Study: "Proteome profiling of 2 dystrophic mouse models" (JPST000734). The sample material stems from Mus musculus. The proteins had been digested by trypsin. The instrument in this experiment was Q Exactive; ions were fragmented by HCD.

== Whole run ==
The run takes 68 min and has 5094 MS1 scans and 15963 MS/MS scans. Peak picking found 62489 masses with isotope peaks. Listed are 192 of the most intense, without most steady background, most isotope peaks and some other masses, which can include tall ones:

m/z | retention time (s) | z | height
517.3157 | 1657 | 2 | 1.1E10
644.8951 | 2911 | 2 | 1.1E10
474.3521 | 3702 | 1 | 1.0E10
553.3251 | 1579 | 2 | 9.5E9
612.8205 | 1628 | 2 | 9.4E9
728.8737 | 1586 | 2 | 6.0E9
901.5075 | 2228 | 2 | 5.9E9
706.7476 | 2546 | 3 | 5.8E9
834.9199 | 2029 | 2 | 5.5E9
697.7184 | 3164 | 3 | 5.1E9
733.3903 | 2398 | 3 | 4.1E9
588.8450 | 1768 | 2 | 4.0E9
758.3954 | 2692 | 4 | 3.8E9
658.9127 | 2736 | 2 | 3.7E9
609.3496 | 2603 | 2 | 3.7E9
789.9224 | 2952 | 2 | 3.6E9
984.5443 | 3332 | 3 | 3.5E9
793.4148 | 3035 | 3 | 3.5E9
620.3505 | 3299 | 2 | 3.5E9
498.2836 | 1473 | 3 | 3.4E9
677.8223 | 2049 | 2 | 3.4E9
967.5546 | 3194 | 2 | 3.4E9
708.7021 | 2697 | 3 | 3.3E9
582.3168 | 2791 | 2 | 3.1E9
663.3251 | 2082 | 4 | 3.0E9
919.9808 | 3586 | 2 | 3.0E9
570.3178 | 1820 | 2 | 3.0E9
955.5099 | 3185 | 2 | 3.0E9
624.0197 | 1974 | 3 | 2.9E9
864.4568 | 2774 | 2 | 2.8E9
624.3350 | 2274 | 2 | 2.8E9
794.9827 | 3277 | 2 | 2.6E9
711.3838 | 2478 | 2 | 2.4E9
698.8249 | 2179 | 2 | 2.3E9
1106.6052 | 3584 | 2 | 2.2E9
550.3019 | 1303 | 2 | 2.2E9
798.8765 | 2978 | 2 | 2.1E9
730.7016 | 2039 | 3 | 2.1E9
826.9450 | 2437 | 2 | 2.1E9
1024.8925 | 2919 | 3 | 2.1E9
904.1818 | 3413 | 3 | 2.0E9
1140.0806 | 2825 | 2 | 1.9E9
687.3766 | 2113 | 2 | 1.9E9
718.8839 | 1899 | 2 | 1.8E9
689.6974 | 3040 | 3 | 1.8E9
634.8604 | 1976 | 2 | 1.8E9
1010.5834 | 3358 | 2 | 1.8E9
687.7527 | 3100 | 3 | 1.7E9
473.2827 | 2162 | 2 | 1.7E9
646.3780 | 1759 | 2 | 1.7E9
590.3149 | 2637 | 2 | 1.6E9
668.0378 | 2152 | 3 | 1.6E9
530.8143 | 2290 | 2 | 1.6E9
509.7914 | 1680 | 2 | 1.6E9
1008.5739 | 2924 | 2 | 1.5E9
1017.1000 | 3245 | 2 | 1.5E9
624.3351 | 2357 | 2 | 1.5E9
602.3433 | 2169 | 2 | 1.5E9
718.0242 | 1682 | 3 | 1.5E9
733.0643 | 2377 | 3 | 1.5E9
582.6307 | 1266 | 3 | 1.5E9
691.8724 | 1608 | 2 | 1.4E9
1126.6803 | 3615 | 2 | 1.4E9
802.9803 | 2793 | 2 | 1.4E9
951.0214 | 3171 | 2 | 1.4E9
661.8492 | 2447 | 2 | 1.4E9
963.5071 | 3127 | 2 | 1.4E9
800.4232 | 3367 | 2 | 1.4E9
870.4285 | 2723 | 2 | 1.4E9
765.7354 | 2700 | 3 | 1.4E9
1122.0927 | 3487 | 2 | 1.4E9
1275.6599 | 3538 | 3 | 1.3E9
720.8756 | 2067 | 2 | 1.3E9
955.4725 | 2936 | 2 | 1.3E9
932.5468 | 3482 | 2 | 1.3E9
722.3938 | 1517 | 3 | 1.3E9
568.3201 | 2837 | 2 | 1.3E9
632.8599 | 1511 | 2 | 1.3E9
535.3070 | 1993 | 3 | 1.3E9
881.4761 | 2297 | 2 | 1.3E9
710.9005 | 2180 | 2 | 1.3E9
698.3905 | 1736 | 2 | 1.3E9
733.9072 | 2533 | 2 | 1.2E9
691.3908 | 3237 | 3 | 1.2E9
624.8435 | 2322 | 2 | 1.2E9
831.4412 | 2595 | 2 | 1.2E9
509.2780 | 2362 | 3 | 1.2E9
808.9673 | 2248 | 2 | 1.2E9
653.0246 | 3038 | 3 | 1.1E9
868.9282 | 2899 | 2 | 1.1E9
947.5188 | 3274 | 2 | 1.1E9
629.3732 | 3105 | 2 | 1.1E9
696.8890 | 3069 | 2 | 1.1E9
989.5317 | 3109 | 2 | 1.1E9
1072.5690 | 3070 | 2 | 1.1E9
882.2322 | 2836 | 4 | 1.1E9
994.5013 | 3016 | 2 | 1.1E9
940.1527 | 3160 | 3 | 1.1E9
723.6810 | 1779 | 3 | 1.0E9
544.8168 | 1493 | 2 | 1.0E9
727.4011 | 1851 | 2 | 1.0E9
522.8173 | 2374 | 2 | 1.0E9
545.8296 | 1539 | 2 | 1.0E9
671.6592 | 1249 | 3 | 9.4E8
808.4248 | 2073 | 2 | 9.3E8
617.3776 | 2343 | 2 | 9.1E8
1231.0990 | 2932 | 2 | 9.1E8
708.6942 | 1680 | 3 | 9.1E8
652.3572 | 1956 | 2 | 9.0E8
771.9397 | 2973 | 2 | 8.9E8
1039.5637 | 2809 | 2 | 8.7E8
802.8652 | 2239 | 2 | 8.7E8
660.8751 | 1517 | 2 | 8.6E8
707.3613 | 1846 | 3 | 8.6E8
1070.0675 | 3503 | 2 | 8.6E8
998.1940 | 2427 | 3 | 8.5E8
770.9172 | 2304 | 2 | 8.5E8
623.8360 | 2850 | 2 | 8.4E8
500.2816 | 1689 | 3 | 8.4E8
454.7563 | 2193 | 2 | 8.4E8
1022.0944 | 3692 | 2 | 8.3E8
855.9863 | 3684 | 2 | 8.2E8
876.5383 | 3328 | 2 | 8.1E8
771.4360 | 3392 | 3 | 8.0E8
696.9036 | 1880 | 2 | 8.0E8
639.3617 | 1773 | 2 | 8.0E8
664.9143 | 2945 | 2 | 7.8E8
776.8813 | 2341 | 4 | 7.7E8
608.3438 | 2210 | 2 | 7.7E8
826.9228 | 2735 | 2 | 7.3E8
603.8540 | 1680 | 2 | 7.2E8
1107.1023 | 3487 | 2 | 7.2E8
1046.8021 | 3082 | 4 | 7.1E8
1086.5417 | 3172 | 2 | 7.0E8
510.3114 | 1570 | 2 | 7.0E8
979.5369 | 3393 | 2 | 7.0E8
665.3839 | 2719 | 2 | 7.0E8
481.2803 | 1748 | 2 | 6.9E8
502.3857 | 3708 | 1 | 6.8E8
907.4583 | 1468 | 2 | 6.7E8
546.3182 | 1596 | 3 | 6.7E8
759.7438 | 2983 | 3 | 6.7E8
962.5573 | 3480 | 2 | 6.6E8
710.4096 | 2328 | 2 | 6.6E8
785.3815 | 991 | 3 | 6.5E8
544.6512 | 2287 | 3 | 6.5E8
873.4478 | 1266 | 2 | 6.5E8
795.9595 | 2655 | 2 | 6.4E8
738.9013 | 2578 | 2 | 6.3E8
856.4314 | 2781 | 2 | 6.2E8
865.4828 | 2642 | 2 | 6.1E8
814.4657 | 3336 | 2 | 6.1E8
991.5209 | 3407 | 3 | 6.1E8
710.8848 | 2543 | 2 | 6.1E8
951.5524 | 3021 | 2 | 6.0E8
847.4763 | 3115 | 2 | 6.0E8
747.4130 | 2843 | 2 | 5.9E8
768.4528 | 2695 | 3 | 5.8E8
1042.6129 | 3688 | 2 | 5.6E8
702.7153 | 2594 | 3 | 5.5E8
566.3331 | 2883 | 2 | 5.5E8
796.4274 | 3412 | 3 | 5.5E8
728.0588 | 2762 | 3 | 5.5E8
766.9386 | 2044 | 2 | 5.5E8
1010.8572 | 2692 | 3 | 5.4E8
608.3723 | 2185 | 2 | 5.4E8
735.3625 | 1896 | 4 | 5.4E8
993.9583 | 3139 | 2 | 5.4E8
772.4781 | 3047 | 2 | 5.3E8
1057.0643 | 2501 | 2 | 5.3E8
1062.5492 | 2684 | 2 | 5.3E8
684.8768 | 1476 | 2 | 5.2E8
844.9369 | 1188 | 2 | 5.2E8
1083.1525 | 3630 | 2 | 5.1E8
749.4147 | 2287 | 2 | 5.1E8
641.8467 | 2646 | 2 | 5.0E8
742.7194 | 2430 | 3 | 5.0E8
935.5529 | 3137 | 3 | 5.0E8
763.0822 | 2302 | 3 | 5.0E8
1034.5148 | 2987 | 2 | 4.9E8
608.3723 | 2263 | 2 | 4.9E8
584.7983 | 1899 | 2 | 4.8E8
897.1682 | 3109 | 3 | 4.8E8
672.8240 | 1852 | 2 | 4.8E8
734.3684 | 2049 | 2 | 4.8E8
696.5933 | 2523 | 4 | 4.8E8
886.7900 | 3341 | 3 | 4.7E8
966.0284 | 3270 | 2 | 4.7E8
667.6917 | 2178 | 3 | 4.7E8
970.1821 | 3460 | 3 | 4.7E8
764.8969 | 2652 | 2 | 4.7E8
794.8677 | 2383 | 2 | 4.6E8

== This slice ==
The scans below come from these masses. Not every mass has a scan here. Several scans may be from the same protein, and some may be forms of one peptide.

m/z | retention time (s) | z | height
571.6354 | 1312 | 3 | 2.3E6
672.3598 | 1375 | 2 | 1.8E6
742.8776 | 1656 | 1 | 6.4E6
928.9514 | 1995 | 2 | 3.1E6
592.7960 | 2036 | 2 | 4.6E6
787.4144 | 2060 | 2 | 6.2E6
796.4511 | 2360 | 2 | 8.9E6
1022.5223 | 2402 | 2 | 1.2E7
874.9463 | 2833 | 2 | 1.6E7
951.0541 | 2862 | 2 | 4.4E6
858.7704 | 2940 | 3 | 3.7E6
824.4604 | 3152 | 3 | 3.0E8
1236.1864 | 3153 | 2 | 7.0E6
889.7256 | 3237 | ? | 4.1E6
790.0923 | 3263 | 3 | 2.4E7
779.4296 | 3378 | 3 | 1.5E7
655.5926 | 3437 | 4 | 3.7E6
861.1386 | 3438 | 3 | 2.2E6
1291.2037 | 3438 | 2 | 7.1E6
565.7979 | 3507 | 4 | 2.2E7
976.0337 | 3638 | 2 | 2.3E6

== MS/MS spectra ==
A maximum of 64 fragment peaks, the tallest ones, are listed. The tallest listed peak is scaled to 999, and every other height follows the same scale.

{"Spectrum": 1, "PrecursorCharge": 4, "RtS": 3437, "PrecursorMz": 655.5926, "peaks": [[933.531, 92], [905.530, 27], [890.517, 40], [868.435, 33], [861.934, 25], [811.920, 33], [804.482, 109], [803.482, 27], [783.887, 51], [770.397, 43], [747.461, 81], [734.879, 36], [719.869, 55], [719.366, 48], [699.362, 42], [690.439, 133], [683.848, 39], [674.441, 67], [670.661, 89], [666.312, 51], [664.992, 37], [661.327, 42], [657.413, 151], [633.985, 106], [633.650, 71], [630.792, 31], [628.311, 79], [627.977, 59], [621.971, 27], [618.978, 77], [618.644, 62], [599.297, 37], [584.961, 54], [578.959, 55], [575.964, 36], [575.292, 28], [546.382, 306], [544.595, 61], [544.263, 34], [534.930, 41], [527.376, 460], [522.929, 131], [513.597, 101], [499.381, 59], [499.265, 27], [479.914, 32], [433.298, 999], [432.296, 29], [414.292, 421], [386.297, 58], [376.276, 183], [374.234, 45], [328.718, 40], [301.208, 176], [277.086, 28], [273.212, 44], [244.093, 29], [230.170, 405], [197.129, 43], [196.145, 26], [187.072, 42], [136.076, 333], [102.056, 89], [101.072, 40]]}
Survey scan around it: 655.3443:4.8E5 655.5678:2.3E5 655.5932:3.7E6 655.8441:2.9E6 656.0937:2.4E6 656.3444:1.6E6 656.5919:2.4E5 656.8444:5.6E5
Likeliest peptide: (tmt)-ALIYGGEM(ox)AAAVAEVSEQLGK(tmt), carrying a calcium ion in place of two protons (+37.947 Da) at an undetermined site 0.90
Protein: Long-chain fatty acid transport protein 1 (Slc27a1, Q60714)
Annotation: 433.298 y2; 527.376 b3; 414.292 b2; 230.170 cleaved tag; 136.076 Y immonium; 546.382 y3; 376.276 y1; 301.208 b1; 657.413 y4-NH3; 690.439 b4; 804.482 b6; 933.531 b7; 102.056 E immonium; 747.461 b5; 674.441 y4; 499.381 a3; 386.297 a2; 273.212 a1; 770.397 y13²⁺; 187.072 int. GE; 699.362 y11²⁺; 890.517 y6; 101.072 Q immonium; 734.879 y12²⁺; 244.093 int. GGE; 277.086 int. EM(ox); 803.482 y5; 905.530 a7

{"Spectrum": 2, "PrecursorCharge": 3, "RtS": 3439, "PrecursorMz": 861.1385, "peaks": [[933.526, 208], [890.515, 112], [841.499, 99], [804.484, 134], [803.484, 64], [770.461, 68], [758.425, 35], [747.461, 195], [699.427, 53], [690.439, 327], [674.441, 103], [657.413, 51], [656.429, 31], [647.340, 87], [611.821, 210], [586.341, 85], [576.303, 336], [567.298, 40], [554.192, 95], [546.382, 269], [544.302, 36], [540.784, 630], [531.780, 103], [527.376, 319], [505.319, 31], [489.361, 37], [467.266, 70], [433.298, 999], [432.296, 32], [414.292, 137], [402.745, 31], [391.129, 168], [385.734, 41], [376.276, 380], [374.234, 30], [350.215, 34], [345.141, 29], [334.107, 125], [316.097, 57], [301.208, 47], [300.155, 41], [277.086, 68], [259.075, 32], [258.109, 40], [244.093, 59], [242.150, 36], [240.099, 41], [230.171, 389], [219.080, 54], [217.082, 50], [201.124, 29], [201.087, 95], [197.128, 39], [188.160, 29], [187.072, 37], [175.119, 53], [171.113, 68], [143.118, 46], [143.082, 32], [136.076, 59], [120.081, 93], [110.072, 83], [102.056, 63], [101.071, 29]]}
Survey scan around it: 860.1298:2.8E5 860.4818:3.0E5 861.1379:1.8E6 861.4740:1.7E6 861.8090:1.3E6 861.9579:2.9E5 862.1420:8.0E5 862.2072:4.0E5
Compared with scan 1, this peptide measures about 37.95 Da lighter. Shared peaks include that scan's b6, b7, y1, y2, y3, y4, y5 and y6.
Likeliest peptide: (tmt)-ALIYGGEM(ox)AAAVAEVSEQLGK(tmt) 0.99
Protein: Long-chain fatty acid transport protein 1 (Slc27a1, Q60714)
Annotation: 433.298 y2; 230.171 cleaved tag; 376.276 y1; 690.439 b4; 527.376 b3; 546.382 y3; 933.526 b7; 747.461 b5; 391.129 int. GGEM(ox); 414.292 b2; 804.484 b6; 334.107 int. GEM(ox); 890.515 y6; 674.441 y4; 201.087 int. AE; 171.113 int. AV; 277.086 int. EM(ox); 803.484 y5; 102.056 E immonium; 244.093 int. GGE; 136.076 Y immonium; 316.097 int. GEM(ox)-H2O; 219.080 int. M(ox)A; 657.413 y4-NH3; 217.082 int. SE; 301.208 b1; 143.118 int. AV-CO; 240.099 int. EQ-H2O; 300.155 int. VAE; 258.109 int. EQ; 187.072 int. GE; 242.150 int. QL; 143.082 int. AA; 259.075 int. EM(ox)-H2O; 656.429 y4-H2O; 101.071 Q immonium; 345.141 int. SEQ

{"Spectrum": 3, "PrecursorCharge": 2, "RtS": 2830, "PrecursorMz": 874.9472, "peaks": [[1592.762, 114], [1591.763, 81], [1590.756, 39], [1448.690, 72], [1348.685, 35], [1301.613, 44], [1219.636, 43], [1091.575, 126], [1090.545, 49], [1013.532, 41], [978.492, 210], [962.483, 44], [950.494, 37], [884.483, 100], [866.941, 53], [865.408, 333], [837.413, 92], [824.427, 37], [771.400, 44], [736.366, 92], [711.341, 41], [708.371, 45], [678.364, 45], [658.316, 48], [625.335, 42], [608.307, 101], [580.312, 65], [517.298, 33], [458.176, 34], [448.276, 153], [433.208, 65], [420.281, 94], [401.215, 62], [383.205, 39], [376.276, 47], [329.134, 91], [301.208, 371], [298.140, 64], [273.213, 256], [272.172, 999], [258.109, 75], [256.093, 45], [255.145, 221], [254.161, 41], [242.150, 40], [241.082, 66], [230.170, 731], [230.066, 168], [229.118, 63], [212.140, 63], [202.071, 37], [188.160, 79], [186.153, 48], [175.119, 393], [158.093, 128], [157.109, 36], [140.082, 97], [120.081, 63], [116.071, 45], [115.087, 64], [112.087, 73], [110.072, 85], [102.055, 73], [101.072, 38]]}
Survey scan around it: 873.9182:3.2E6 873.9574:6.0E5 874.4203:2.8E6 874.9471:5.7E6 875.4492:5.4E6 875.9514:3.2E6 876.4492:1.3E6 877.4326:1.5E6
Likeliest peptide: (tmt)-AFC(cam)QELLQEEPR 0.99
Protein: Retinol dehydrogenase 14 (Rdh14, Q9ERI6)
Annotation: 272.172 y2; 230.170 cleaved tag; 175.119 y1; 301.208 b1; 865.408 b5; 273.213 a1; 255.145 y2-NH3; 978.492 b6; 448.276 b2; 158.093 y1-NH3; 1091.575 b7; 608.307 b3; 884.483 y7; 420.281 a2; 736.366 b4; 837.413 a5; 258.109 int. QE; 112.087 R-NH3 immonium; 102.055 E immonium; 1448.690 y11; 580.312 a3; 120.081 F immonium; 401.215 y3; 658.316 y5; 708.371 a4; 1301.613 y10; 771.400 y6; 1219.636 b8; 254.161 y2-H2O; 1013.532 y8; 242.150 int. LQ; 383.205 y3-H2O; 101.072 Q immonium; 950.494 a6; 157.109 y1-H2O; 1348.685 b9

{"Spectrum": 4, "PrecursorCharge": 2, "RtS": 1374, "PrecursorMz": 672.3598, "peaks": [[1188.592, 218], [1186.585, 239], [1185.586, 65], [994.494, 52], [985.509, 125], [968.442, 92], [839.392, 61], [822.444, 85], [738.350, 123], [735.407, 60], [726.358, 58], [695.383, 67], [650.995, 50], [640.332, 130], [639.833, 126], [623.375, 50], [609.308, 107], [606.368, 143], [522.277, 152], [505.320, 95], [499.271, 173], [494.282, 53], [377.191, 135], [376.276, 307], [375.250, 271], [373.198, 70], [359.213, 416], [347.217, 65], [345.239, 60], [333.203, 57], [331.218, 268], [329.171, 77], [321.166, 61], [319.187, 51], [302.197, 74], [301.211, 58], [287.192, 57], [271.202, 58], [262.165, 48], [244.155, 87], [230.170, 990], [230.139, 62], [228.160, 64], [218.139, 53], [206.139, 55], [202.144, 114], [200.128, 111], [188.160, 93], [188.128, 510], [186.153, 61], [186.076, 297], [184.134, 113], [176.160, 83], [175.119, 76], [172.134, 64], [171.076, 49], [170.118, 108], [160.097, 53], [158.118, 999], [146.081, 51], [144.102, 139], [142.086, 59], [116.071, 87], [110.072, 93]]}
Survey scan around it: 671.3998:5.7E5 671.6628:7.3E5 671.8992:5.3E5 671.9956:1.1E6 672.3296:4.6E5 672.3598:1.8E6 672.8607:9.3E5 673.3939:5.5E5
Likeliest peptide: (tmt)-EYSETEK(tmt) 0.99
Protein: Multidrug resistance-associated protein 1 (Abcc1, O35379)
Annotation: 230.170 cleaved tag; 359.213 b1; 376.276 y1; 331.218 a1; 522.277 b2; 606.368 y3; 985.509 y6; 738.350 b4; 609.308 b3; 505.320 y2; 968.442 b6; 822.444 y5; 839.392 b5; 735.407 y4; 494.282 a2

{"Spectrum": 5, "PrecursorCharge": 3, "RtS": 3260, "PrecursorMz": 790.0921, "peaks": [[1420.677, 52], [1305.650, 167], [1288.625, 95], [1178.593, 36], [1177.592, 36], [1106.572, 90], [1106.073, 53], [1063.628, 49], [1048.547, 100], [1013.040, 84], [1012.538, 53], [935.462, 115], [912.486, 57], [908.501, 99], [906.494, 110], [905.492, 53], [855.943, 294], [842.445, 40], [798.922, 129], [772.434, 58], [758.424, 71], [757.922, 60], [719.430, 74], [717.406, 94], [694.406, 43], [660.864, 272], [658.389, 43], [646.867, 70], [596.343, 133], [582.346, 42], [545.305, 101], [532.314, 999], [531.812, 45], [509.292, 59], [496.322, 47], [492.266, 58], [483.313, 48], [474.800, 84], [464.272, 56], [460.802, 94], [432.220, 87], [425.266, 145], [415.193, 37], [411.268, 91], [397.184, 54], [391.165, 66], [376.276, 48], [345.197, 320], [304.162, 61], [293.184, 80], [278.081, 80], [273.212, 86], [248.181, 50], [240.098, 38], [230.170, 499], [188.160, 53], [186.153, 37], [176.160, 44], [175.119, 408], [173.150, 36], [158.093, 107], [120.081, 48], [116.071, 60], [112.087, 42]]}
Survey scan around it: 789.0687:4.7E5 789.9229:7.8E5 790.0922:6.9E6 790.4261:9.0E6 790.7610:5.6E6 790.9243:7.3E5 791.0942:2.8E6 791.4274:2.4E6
Likeliest peptide: (tmt)-DFK(tmt)VDQEIM(diox)NIIQER 0.90
Protein: NADH dehydrogenase [ubiquinone] 1 beta subcomplex subunit 10 (Ndufb10, Q9DCS9)
Annotation: 532.314 b5²⁺; 230.170 cleaved tag; 175.119 y1; 345.197 b1; 855.943 b10²⁺; 660.864 b7²⁺; 1305.650 y10; 425.266 b3²⁺; 596.343 b6²⁺; 798.922 b9²⁺; 935.462 y7; 158.093 y1-NH3; 545.305 y4; 1048.547 y8; 1288.625 y10-NH3; 717.406 b8²⁺; 432.220 y3; 1013.040 y14²⁺ 13C; 474.800 b4²⁺; 278.081 int. M(diox)N; 719.430 int. FK(tmt)VD; 391.165 int. IM(diox)N; 304.162 y2; 492.266 b2; 772.434 y6; 912.486 b11²⁺; 464.272 a2; 1012.538 y14²⁺; 1420.677 y11; 1063.628 b5; 120.081 F immonium; 658.389 y5; 112.087 R-NH3 immonium; 415.193 y3-NH3; 1178.593 y9 13C; 1177.592 y9

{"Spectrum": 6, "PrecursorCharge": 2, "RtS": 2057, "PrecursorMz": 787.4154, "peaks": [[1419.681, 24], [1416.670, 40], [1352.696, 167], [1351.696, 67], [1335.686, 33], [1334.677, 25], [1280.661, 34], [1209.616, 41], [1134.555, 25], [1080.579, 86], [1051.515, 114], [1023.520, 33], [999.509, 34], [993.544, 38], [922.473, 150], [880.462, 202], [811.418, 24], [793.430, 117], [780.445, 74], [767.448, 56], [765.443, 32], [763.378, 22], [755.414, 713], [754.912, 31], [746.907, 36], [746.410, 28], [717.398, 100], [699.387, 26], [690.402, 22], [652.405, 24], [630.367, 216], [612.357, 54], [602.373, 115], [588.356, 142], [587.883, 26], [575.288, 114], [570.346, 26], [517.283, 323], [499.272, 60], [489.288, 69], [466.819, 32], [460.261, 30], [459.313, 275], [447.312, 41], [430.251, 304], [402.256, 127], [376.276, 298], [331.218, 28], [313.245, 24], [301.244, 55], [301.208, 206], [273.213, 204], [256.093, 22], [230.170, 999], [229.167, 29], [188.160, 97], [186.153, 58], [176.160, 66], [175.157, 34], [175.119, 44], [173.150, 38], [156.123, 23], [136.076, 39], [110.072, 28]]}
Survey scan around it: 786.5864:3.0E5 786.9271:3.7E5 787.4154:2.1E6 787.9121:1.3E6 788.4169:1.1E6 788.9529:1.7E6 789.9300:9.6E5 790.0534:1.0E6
Likeliest peptide: (tmt)-AESIYEEM(ox)K(tmt) 0.99
Protein: Trafficking protein particle complex 8 (Trappc8, A0A286YCX6)
Annotation: 230.170 cleaved tag; 755.414 parent-CH4SO²⁺; 517.283 b3; 430.251 b2; 376.276 y1; 459.313 y2-CH4SO; 630.367 b4; 301.208 b1; 273.213 a1; 880.462 y5-CH4SO; 922.473 b6; 588.356 y3-CH4SO; 402.256 a2; 793.430 b5; 602.373 a4; 1051.515 b7; 717.398 y4-CH4SO; 1080.579 y7-CH4SO; 489.288 a3; 499.272 b3-H2O; 612.357 b4-H2O; 1209.616 y8-CH4SO; 136.076 Y immonium; 993.544 y6-CH4SO; 1023.520 a7; 1134.555 b8-CH4SO

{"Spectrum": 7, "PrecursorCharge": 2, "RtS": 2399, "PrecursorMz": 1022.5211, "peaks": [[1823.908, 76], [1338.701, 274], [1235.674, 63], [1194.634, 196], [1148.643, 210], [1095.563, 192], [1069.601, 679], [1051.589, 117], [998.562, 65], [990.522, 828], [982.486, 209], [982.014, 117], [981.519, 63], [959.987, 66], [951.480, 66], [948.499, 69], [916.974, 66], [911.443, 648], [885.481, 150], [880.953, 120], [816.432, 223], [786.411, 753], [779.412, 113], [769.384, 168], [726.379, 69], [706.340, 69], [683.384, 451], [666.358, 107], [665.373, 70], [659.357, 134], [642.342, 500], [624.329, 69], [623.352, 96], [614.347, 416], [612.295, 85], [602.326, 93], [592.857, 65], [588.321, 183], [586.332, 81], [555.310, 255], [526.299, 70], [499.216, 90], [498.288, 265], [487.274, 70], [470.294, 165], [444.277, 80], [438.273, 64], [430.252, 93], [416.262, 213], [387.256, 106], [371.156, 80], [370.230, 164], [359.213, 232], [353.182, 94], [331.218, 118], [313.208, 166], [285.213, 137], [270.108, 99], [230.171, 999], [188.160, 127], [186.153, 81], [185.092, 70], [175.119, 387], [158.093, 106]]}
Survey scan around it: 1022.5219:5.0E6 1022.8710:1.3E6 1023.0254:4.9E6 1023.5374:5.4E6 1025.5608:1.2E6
Likeliest peptide: (tmt)-M(ox)GQGSPGDALVPSGEQLR 0.90
Protein: Laminin subunit alpha-5 (Lama5, Q61001)
Annotation: 230.171 cleaved tag; 990.522 parent-CH4SO²⁺; 786.411 y7; 1069.601 y10; 911.443 b8-CH4SO; 642.342 b5-CH4SO; 175.119 y1; 1338.701 y13; 498.288 b3-CH4SO; 555.310 b4-CH4SO; 416.262 y3; 982.486 b9-CH4SO; 1194.634 b11-CH4SO; 1095.563 b10-CH4SO; 769.384 y7-NH3; 370.230 b2-CH4SO; 885.481 y8; 1051.589 y10-H2O; 158.093 y1-NH3; 270.108 int. PGD; 602.326 y5; 499.216 int. PSGEQ; 612.295 int. PSGEQL; 371.156 int. PSGE; 526.299 y10-H2O²⁺; 706.340 b5; 998.562 y9

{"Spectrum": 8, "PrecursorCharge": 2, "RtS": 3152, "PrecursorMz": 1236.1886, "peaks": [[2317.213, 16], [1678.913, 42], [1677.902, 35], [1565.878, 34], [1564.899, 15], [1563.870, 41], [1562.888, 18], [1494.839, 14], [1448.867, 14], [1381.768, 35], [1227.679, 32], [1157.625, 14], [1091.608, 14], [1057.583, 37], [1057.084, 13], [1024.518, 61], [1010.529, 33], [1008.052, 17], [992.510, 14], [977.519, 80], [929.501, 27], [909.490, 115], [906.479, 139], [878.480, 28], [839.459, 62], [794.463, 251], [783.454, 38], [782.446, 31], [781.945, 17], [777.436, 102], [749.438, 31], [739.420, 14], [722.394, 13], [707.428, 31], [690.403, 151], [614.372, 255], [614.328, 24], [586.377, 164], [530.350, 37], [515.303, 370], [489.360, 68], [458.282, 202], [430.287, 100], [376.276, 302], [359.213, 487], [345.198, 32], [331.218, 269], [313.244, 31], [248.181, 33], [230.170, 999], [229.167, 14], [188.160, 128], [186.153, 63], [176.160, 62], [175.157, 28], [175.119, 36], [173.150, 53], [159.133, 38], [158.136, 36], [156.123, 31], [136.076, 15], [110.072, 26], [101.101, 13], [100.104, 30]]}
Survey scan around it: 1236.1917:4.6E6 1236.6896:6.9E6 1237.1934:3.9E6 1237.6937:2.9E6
Likeliest peptide: (tmt)-EVGVYEALK(tmt)DDSW(diox)LK(tmt) 0.90
Protein: Malate dehydrogenase, cytoplasmic (Mdh1, P14152)
Annotation: 230.170 cleaved tag; 359.213 b1; 515.303 b3; 376.276 y1; 331.218 a1; 614.372 b4; 794.463 y4; 458.282 b2; 586.377 a4; 690.403 y3-NH3; 906.479 b6; 909.490 y5; 777.436 b5; 430.287 a2; 977.519 b7; 489.360 y2; 839.459 b11²⁺; 1024.518 y6; 1678.913 b11 13C; 783.454 y9²⁺; 1677.902 b11; 1381.768 y7; 1227.679 parent-NH3²⁺; 749.438 a5; 782.446 b10²⁺ 13C; 707.428 y3; 878.480 a6; 929.501 y11²⁺; 1562.888 b10; 781.945 b10²⁺; 136.076 Y immonium; 739.420 y8-NH3²⁺; 1057.084 y14²⁺

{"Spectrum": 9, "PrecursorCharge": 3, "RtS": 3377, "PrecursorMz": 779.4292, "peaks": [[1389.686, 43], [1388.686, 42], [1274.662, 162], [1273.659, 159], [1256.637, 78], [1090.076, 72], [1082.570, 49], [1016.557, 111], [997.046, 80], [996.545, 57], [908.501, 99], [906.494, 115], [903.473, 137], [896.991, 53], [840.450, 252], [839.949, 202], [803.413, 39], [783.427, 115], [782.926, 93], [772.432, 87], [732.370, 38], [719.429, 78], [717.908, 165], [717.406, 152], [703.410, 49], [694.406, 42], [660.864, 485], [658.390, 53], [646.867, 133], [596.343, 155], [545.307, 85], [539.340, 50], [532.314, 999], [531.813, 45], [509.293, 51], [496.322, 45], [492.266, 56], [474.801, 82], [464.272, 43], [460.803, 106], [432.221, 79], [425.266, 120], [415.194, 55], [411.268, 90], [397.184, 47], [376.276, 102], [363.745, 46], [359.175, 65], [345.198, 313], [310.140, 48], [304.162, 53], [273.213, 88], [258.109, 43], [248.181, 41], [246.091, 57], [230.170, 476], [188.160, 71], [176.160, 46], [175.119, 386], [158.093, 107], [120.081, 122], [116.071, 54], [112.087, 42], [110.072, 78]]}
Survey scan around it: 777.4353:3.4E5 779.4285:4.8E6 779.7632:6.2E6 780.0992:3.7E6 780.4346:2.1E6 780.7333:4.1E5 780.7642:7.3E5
Relative to scan 5, this peptide measures about 31.99 Da lighter. Shared peaks include scan 5's b7²⁺, b8²⁺, y1, y2, y3, y4, y5 and y6. Moved by the same mass, divided by the ion's charge: that scan's b9²⁺ to 782.926, b10²⁺ to 839.949, y7 to 903.473, y8 to 1016.557, y10 to 1273.659.
Likeliest peptide: (tmt)-DFK(tmt)VDQEIMNIIQER 0.99
Protein: NADH dehydrogenase [ubiquinone] 1 beta subcomplex subunit 10 (Ndufb10, Q9DCS9)
Annotation: 532.314 b5²⁺; 660.864 b7²⁺; 230.170 cleaved tag; 175.119 y1; 345.198 b1; 840.450 b10²⁺ 13C; 839.949 b10²⁺; 717.908 b8²⁺ 13C; 1274.662 y10 13C; 1273.659 y10; 596.343 b6²⁺; 717.406 b8²⁺; 903.473 y7; 120.081 F immonium; 425.266 b3²⁺; 783.427 b9²⁺ 13C; 1016.557 y8; 158.093 y1-NH3; 782.926 b9²⁺; 772.432 y6; 545.307 y4; 474.801 b4²⁺; 997.046 y14²⁺ 13C; 432.221 y3; 1256.637 y10-NH3; 719.429 int. FK(tmt)VD; 359.175 int. IMN; 246.091 int. MN; 996.545 y14²⁺; 492.266 b2; 415.194 y3-NH3; 304.162 y2; 658.390 y5; 464.272 a2; 258.109 int. QE; 1389.686 y11 13C; 1388.686 y11; 112.087 R-NH3 immonium

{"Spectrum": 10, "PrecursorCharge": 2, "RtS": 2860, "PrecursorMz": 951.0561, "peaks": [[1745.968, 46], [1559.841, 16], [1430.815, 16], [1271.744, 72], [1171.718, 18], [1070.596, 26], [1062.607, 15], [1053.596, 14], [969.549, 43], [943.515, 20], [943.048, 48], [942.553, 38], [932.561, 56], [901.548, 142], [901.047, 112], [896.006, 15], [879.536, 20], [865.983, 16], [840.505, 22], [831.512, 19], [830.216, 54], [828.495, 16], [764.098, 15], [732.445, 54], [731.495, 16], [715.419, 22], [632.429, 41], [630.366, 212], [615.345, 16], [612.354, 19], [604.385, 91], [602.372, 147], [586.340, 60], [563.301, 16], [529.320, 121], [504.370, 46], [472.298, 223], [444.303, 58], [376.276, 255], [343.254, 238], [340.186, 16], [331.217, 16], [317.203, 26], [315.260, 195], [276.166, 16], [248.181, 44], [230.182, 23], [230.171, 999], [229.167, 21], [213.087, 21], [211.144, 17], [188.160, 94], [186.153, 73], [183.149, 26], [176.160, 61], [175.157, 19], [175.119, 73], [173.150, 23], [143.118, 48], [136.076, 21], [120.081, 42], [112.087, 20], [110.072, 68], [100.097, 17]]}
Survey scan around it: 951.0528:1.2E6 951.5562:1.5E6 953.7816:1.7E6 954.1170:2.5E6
Likeliest peptide: (tmt)-IEGTPLETVQK(succ)K(tmt) 0.90
Protein: NADH dehydrogenase [ubiquinone] 1 beta subcomplex subunit 3 (Ndufb3, Q9CQZ6)
Annotation: 230.171 cleaved tag; 376.276 y1; 343.254 b1; 472.298 b2; 630.366 b4; 315.260 a1; 602.372 a4; 529.320 b3; 604.385 y2; 1271.744 y8; 444.303 a2; 932.561 y5; 732.445 y3; 969.549 b7; 1070.596 b8; 840.505 b6; 612.354 b4-H2O; 831.512 y4; 340.186 int. PLE

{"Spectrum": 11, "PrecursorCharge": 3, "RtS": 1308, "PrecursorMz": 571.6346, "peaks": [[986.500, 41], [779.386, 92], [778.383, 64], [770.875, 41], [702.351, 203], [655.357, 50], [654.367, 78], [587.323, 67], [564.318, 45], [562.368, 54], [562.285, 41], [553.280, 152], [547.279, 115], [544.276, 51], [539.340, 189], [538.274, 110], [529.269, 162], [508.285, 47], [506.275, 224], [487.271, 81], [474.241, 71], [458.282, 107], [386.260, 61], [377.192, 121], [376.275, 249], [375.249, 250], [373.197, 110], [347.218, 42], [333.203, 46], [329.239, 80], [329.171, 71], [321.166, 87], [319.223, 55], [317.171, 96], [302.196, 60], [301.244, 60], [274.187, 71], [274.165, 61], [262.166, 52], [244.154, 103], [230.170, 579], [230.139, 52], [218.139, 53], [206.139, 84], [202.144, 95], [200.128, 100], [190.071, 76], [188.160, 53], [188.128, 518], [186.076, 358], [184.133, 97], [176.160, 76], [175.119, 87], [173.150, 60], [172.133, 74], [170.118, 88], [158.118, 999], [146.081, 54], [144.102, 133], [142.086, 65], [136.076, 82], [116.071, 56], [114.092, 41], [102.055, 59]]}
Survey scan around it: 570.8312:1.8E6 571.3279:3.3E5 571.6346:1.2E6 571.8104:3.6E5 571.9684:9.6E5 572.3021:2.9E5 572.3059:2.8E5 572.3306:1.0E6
Likeliest peptide: (tmt)-VEEDSNRDYK(tmt) 0.99
Protein: Protein phosphatase 1 regulatory subunit 12B (Ppp1r12b, Q8BG95)
Annotation: 230.170 cleaved tag; 376.275 y1; 506.275 y6²⁺; 702.351 b4; 539.340 y2; 458.282 b2; 136.076 Y immonium; 329.239 b1; 654.367 y3; 587.323 b3; 301.244 a1; 102.055 E immonium

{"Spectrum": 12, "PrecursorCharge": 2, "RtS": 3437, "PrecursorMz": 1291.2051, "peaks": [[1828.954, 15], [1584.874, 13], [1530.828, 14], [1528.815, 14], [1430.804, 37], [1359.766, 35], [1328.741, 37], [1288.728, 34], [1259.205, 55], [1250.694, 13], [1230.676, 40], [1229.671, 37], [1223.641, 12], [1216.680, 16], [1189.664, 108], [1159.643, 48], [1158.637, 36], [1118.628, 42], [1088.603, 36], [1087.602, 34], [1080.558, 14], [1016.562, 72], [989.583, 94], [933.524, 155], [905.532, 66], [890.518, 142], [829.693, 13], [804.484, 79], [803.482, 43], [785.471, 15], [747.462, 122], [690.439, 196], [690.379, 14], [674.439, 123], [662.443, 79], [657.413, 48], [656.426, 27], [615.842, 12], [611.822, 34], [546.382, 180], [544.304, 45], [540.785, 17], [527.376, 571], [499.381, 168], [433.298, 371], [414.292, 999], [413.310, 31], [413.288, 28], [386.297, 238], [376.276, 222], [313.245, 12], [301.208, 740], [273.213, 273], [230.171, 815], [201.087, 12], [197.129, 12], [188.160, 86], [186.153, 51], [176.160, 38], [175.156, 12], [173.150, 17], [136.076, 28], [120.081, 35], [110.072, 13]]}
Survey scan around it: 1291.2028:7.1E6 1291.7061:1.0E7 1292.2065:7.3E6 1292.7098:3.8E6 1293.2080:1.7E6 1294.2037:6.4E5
The same neutral mass as scan 2, in a different charge state and at about the same time. Shared peaks include that scan's b6, b7, y1, y2, y3, y4, y5 and y6.
Likeliest peptide: (tmt)-ALIYGGEM(ox)AAAVAEVSEQLGK(tmt) 0.99
Protein: Long-chain fatty acid transport protein 1 (Slc27a1, Q60714)
Annotation: 414.292 b2; 230.171 cleaved tag; 301.208 b1; 527.376 b3; 433.298 y2; 273.213 a1; 386.297 a2; 376.276 y1; 690.439 b4; 546.382 y3; 499.381 a3; 933.524 b7; 890.518 y6; 674.439 y4; 747.462 b5; 1189.664 y9; 989.583 y7; 804.484 b6; 662.443 a4; 1016.562 b8-CH4SO; 905.532 a7; 1259.205 parent-CH4SO²⁺; 1159.643 b10-CH4SO 13C; 657.413 y4-NH3; 803.482 y5; 1118.628 y8; 1230.676 b11-CH4SO 13C; 1229.671 b11-CH4SO; 1430.804 y12; 1328.741 b12-CH4SO; 1158.637 b10-CH4SO; 1088.603 b9-CH4SO 13C; 1359.766 y11; 1087.602 b9-CH4SO; 1288.728 y10; 136.076 Y immonium; 656.426 y4-H2O; 785.471 y5-H2O; 1528.815 b14-CH4SO; 1080.558 b8; 1584.874 y14-CH4SO; 201.087 int. AE

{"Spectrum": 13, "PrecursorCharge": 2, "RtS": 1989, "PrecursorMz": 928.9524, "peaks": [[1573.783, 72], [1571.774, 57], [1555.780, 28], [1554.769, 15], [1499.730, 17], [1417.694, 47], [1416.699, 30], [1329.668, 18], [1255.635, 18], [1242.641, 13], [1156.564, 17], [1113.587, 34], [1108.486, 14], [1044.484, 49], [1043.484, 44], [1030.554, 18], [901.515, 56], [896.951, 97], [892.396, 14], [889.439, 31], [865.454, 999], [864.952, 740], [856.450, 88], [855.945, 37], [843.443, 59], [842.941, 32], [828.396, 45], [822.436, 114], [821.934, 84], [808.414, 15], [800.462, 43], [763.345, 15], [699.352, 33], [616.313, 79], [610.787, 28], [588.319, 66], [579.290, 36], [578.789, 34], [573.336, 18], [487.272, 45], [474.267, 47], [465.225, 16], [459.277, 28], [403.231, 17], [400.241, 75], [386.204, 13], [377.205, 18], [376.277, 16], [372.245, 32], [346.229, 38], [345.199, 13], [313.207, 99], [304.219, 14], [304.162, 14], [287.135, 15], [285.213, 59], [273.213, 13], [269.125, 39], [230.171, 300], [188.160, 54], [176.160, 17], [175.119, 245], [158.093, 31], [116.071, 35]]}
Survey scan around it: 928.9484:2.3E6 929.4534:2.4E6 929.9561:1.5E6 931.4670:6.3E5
Likeliest peptide: (tmt)-M(ox)SSEM(ox)ETNIVAVER 0.90
Protein: Multidrug resistance-associated protein 1 (Abcc1, O35379)
Annotation: 230.171 cleaved tag; 175.119 y1; 896.951 parent-CH4SO²⁺; 616.313 b4-CH4SO; 400.241 b2-CH4SO; 901.515 y8; 1417.694 y13-CH4SO 13C; 474.267 y4; 487.272 b3-CH4SO; 800.462 y7; 1113.587 y10-CH4SO; 158.093 y1-NH3; 1416.699 y13-CH4SO; 377.205 b1; 1329.668 y12-CH4SO; 1030.554 y9; 573.336 y5; 403.231 y3; 287.135 y2-NH3; 763.345 b5-CH4SO; 304.162 y2; 892.396 b6-CH4SO; 1242.641 y11-CH4SO; 386.204 y3-NH3

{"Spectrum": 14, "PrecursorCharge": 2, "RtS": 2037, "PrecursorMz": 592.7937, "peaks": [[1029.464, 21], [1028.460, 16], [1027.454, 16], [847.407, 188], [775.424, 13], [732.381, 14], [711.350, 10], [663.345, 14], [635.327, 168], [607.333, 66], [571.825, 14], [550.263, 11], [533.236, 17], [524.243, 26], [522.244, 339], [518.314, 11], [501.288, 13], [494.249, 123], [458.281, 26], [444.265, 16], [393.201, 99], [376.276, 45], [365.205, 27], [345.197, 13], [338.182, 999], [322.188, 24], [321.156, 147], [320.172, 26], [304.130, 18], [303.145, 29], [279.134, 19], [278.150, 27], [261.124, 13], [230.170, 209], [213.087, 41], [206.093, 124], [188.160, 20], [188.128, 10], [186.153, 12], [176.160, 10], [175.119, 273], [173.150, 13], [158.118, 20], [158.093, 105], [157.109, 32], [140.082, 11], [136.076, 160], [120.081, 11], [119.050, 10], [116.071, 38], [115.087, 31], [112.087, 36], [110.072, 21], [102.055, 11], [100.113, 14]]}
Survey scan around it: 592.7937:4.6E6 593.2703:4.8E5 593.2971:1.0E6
Likeliest peptide: (tmt)-M(diox)ELPDYR 0.90
Protein: NADH dehydrogenase [ubiquinone] 1 beta subcomplex subunit 3 (Ndufb3, Q9CQZ6)
Annotation: 338.182 y2; 522.244 b2; 175.119 y1; 230.170 cleaved tag; 847.407 b5; 635.327 b3; 136.076 Y immonium; 321.156 y2-NH3; 494.249 a2; 158.093 y1-NH3; 393.201 b1; 607.333 a3; 213.087 int. PD; 112.087 R-NH3 immonium; 157.109 y1-H2O; 365.205 a1; 320.172 y2-H2O; 533.236 y4-NH3; 663.345 y5; 732.381 b4; 102.055 E immonium; 550.263 y4

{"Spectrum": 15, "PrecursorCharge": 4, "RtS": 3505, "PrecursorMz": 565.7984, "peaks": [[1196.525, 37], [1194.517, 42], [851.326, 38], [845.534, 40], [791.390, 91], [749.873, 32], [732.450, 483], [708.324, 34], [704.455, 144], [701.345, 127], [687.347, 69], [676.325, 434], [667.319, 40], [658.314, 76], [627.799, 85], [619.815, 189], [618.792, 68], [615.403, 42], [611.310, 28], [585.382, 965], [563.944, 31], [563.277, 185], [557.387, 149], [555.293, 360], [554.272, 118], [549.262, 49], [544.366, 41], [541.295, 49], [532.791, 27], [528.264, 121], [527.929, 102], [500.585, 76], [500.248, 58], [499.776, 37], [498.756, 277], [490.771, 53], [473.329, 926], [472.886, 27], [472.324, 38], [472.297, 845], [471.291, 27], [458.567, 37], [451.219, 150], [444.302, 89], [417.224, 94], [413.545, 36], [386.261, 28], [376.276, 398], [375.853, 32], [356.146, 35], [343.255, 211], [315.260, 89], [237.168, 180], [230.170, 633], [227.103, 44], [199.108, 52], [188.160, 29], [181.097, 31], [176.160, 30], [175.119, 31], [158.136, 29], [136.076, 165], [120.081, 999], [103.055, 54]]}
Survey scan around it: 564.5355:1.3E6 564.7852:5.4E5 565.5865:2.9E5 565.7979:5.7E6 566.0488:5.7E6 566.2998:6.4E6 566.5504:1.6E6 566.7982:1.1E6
Likeliest peptide: (tmt)-LELFLPEEYPM(ox)AAPK(tmt) with a calcium ion in place of two protons (+37.947 Da) (unlocalised) 0.90
Protein: Ubiquitin-conjugating enzyme E2 N (Ube2n, P61089)
Annotation: 120.081 F immonium; 585.382 b3; 473.329 y2; 472.297 b2; 230.170 cleaved tag; 732.450 b4; 676.325 y10-CH4SO²⁺; 376.276 y1; 343.255 b1; 237.168 y2²⁺; 136.076 Y immonium; 557.387 a3; 704.455 a4; 315.260 a1; 444.302 a2; 615.403 y4; 544.366 y3; 845.534 b5; 708.324 y10²⁺

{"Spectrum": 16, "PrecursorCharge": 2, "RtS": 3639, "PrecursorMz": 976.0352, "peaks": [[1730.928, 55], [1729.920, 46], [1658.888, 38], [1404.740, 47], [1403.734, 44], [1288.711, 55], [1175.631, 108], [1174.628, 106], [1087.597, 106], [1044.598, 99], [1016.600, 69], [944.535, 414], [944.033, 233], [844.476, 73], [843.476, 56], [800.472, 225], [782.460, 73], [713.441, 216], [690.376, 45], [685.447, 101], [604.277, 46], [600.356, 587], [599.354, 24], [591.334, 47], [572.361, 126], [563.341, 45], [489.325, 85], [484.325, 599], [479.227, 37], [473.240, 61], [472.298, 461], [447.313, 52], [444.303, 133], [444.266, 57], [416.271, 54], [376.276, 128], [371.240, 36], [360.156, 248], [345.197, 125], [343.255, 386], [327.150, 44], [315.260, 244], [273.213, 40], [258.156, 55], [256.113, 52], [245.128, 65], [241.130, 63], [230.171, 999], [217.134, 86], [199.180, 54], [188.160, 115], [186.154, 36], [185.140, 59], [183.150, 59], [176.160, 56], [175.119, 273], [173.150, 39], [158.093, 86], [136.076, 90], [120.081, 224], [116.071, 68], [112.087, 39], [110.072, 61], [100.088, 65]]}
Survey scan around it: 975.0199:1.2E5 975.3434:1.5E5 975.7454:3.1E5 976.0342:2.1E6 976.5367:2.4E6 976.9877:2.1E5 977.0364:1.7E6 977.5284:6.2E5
Likeliest peptide: (tmt)-LEQISPFPFDLIM(ox)R 0.99
Protein: a variant or close relative of 2-oxoglutarate dehydrogenase complex component E1 (Ogdh, Q60597)
Annotation: 230.171 cleaved tag; 484.325 y4-CH4SO; 600.356 b3; 472.298 b2; 944.535 parent-CH4SO²⁺ 13C; 343.255 b1; 175.119 y1; 360.156 int. PFD; 315.260 a1; 944.033 parent-CH4SO²⁺; 800.472 b5; 120.081 F immonium; 713.441 b4; 444.303 a2; 572.361 a3; 1175.631 y10-CH4SO 13C; 1087.597 y9-CH4SO; 1174.628 y10-CH4SO; 685.447 a4; 1044.598 b7; 158.093 y1-NH3; 782.460 b5-H2O; 1016.600 a7; 473.240 int. PFDL; 843.476 y7-CH4SO; 258.156 y2-CH4SO; 1288.711 b9; 1404.740 b10 13C; 604.277 int. PFPFD; 1403.734 b10; 112.087 R-NH3 immonium; 371.240 y3-CH4SO; 599.354 y5-CH4SO

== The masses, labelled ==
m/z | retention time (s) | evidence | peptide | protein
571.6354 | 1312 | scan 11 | (tmt)-VEEDSNRDYK(tmt) | Ppp1r12b
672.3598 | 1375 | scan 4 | (tmt)-EYSETEK(tmt) | Abcc1
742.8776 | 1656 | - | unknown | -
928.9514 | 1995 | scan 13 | (tmt)-M(ox)SSEM(ox)ETNIVAVER | Abcc1
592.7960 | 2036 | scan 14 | (tmt)-M(diox)ELPDYR | Ndufb3
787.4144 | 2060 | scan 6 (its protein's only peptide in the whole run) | (tmt)-AESIYEEM(ox)K(tmt) | Trappc8 (rests on one peptide)
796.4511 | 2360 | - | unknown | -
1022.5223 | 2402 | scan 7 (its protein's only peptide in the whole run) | (tmt)-M(ox)GQGSPGDALVPSGEQLR | Lama5 (rests on one peptide)
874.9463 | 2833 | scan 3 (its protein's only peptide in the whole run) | (tmt)-AFC(cam)QELLQEEPR | Rdh14 (rests on one peptide)
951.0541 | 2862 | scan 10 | (tmt)-IEGTPLETVQK(succ)K(tmt) | Ndufb3
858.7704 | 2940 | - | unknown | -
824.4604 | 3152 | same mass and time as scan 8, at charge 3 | (tmt)-EVGVYEALK(tmt)DDSW(diox)LK(tmt) | Mdh1
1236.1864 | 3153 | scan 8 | (tmt)-EVGVYEALK(tmt)DDSW(diox)LK(tmt) | Mdh1
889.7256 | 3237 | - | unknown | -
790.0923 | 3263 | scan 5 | (tmt)-DFK(tmt)VDQEIM(diox)NIIQER | Ndufb10
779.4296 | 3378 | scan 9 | (tmt)-DFK(tmt)VDQEIMNIIQER | Ndufb10
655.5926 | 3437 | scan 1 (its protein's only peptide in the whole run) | (tmt)-ALIYGGEM(ox)AAAVAEVSEQLGK(tmt) with a calcium ion in place of two protons (+37.947 Da); the site is not settled | Slc27a1 (rests on one peptide)
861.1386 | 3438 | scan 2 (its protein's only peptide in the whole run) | (tmt)-ALIYGGEM(ox)AAAVAEVSEQLGK(tmt) | Slc27a1 (rests on one peptide)
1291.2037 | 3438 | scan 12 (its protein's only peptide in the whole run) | (tmt)-ALIYGGEM(ox)AAAVAEVSEQLGK(tmt) | Slc27a1 (rests on one peptide)
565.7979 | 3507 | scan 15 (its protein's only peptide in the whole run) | (tmt)-LELFLPEEYPM(ox)AAPK(tmt) + a calcium ion in place of two protons (+37.947 Da) (site open) | Ube2n (rests on one peptide)
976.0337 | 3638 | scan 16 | (tmt)-LEQISPFPFDLIM(ox)R | a variant or close relative of Ogdh

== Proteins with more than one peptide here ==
- Scans 4 and 13: 2 peptides of Multidrug resistance-associated protein 1 (Abcc1, O35379). These scans cover residues 1247-1260 and 1263-1269 of its 1528 residues.
- Scans 10 and 14: 2 peptides of NADH dehydrogenase [ubiquinone] 1 beta subcomplex subunit 3 (Ndufb3, Q9CQZ6). These scans cover residues 20-26 and 30-41 of its 104 residues.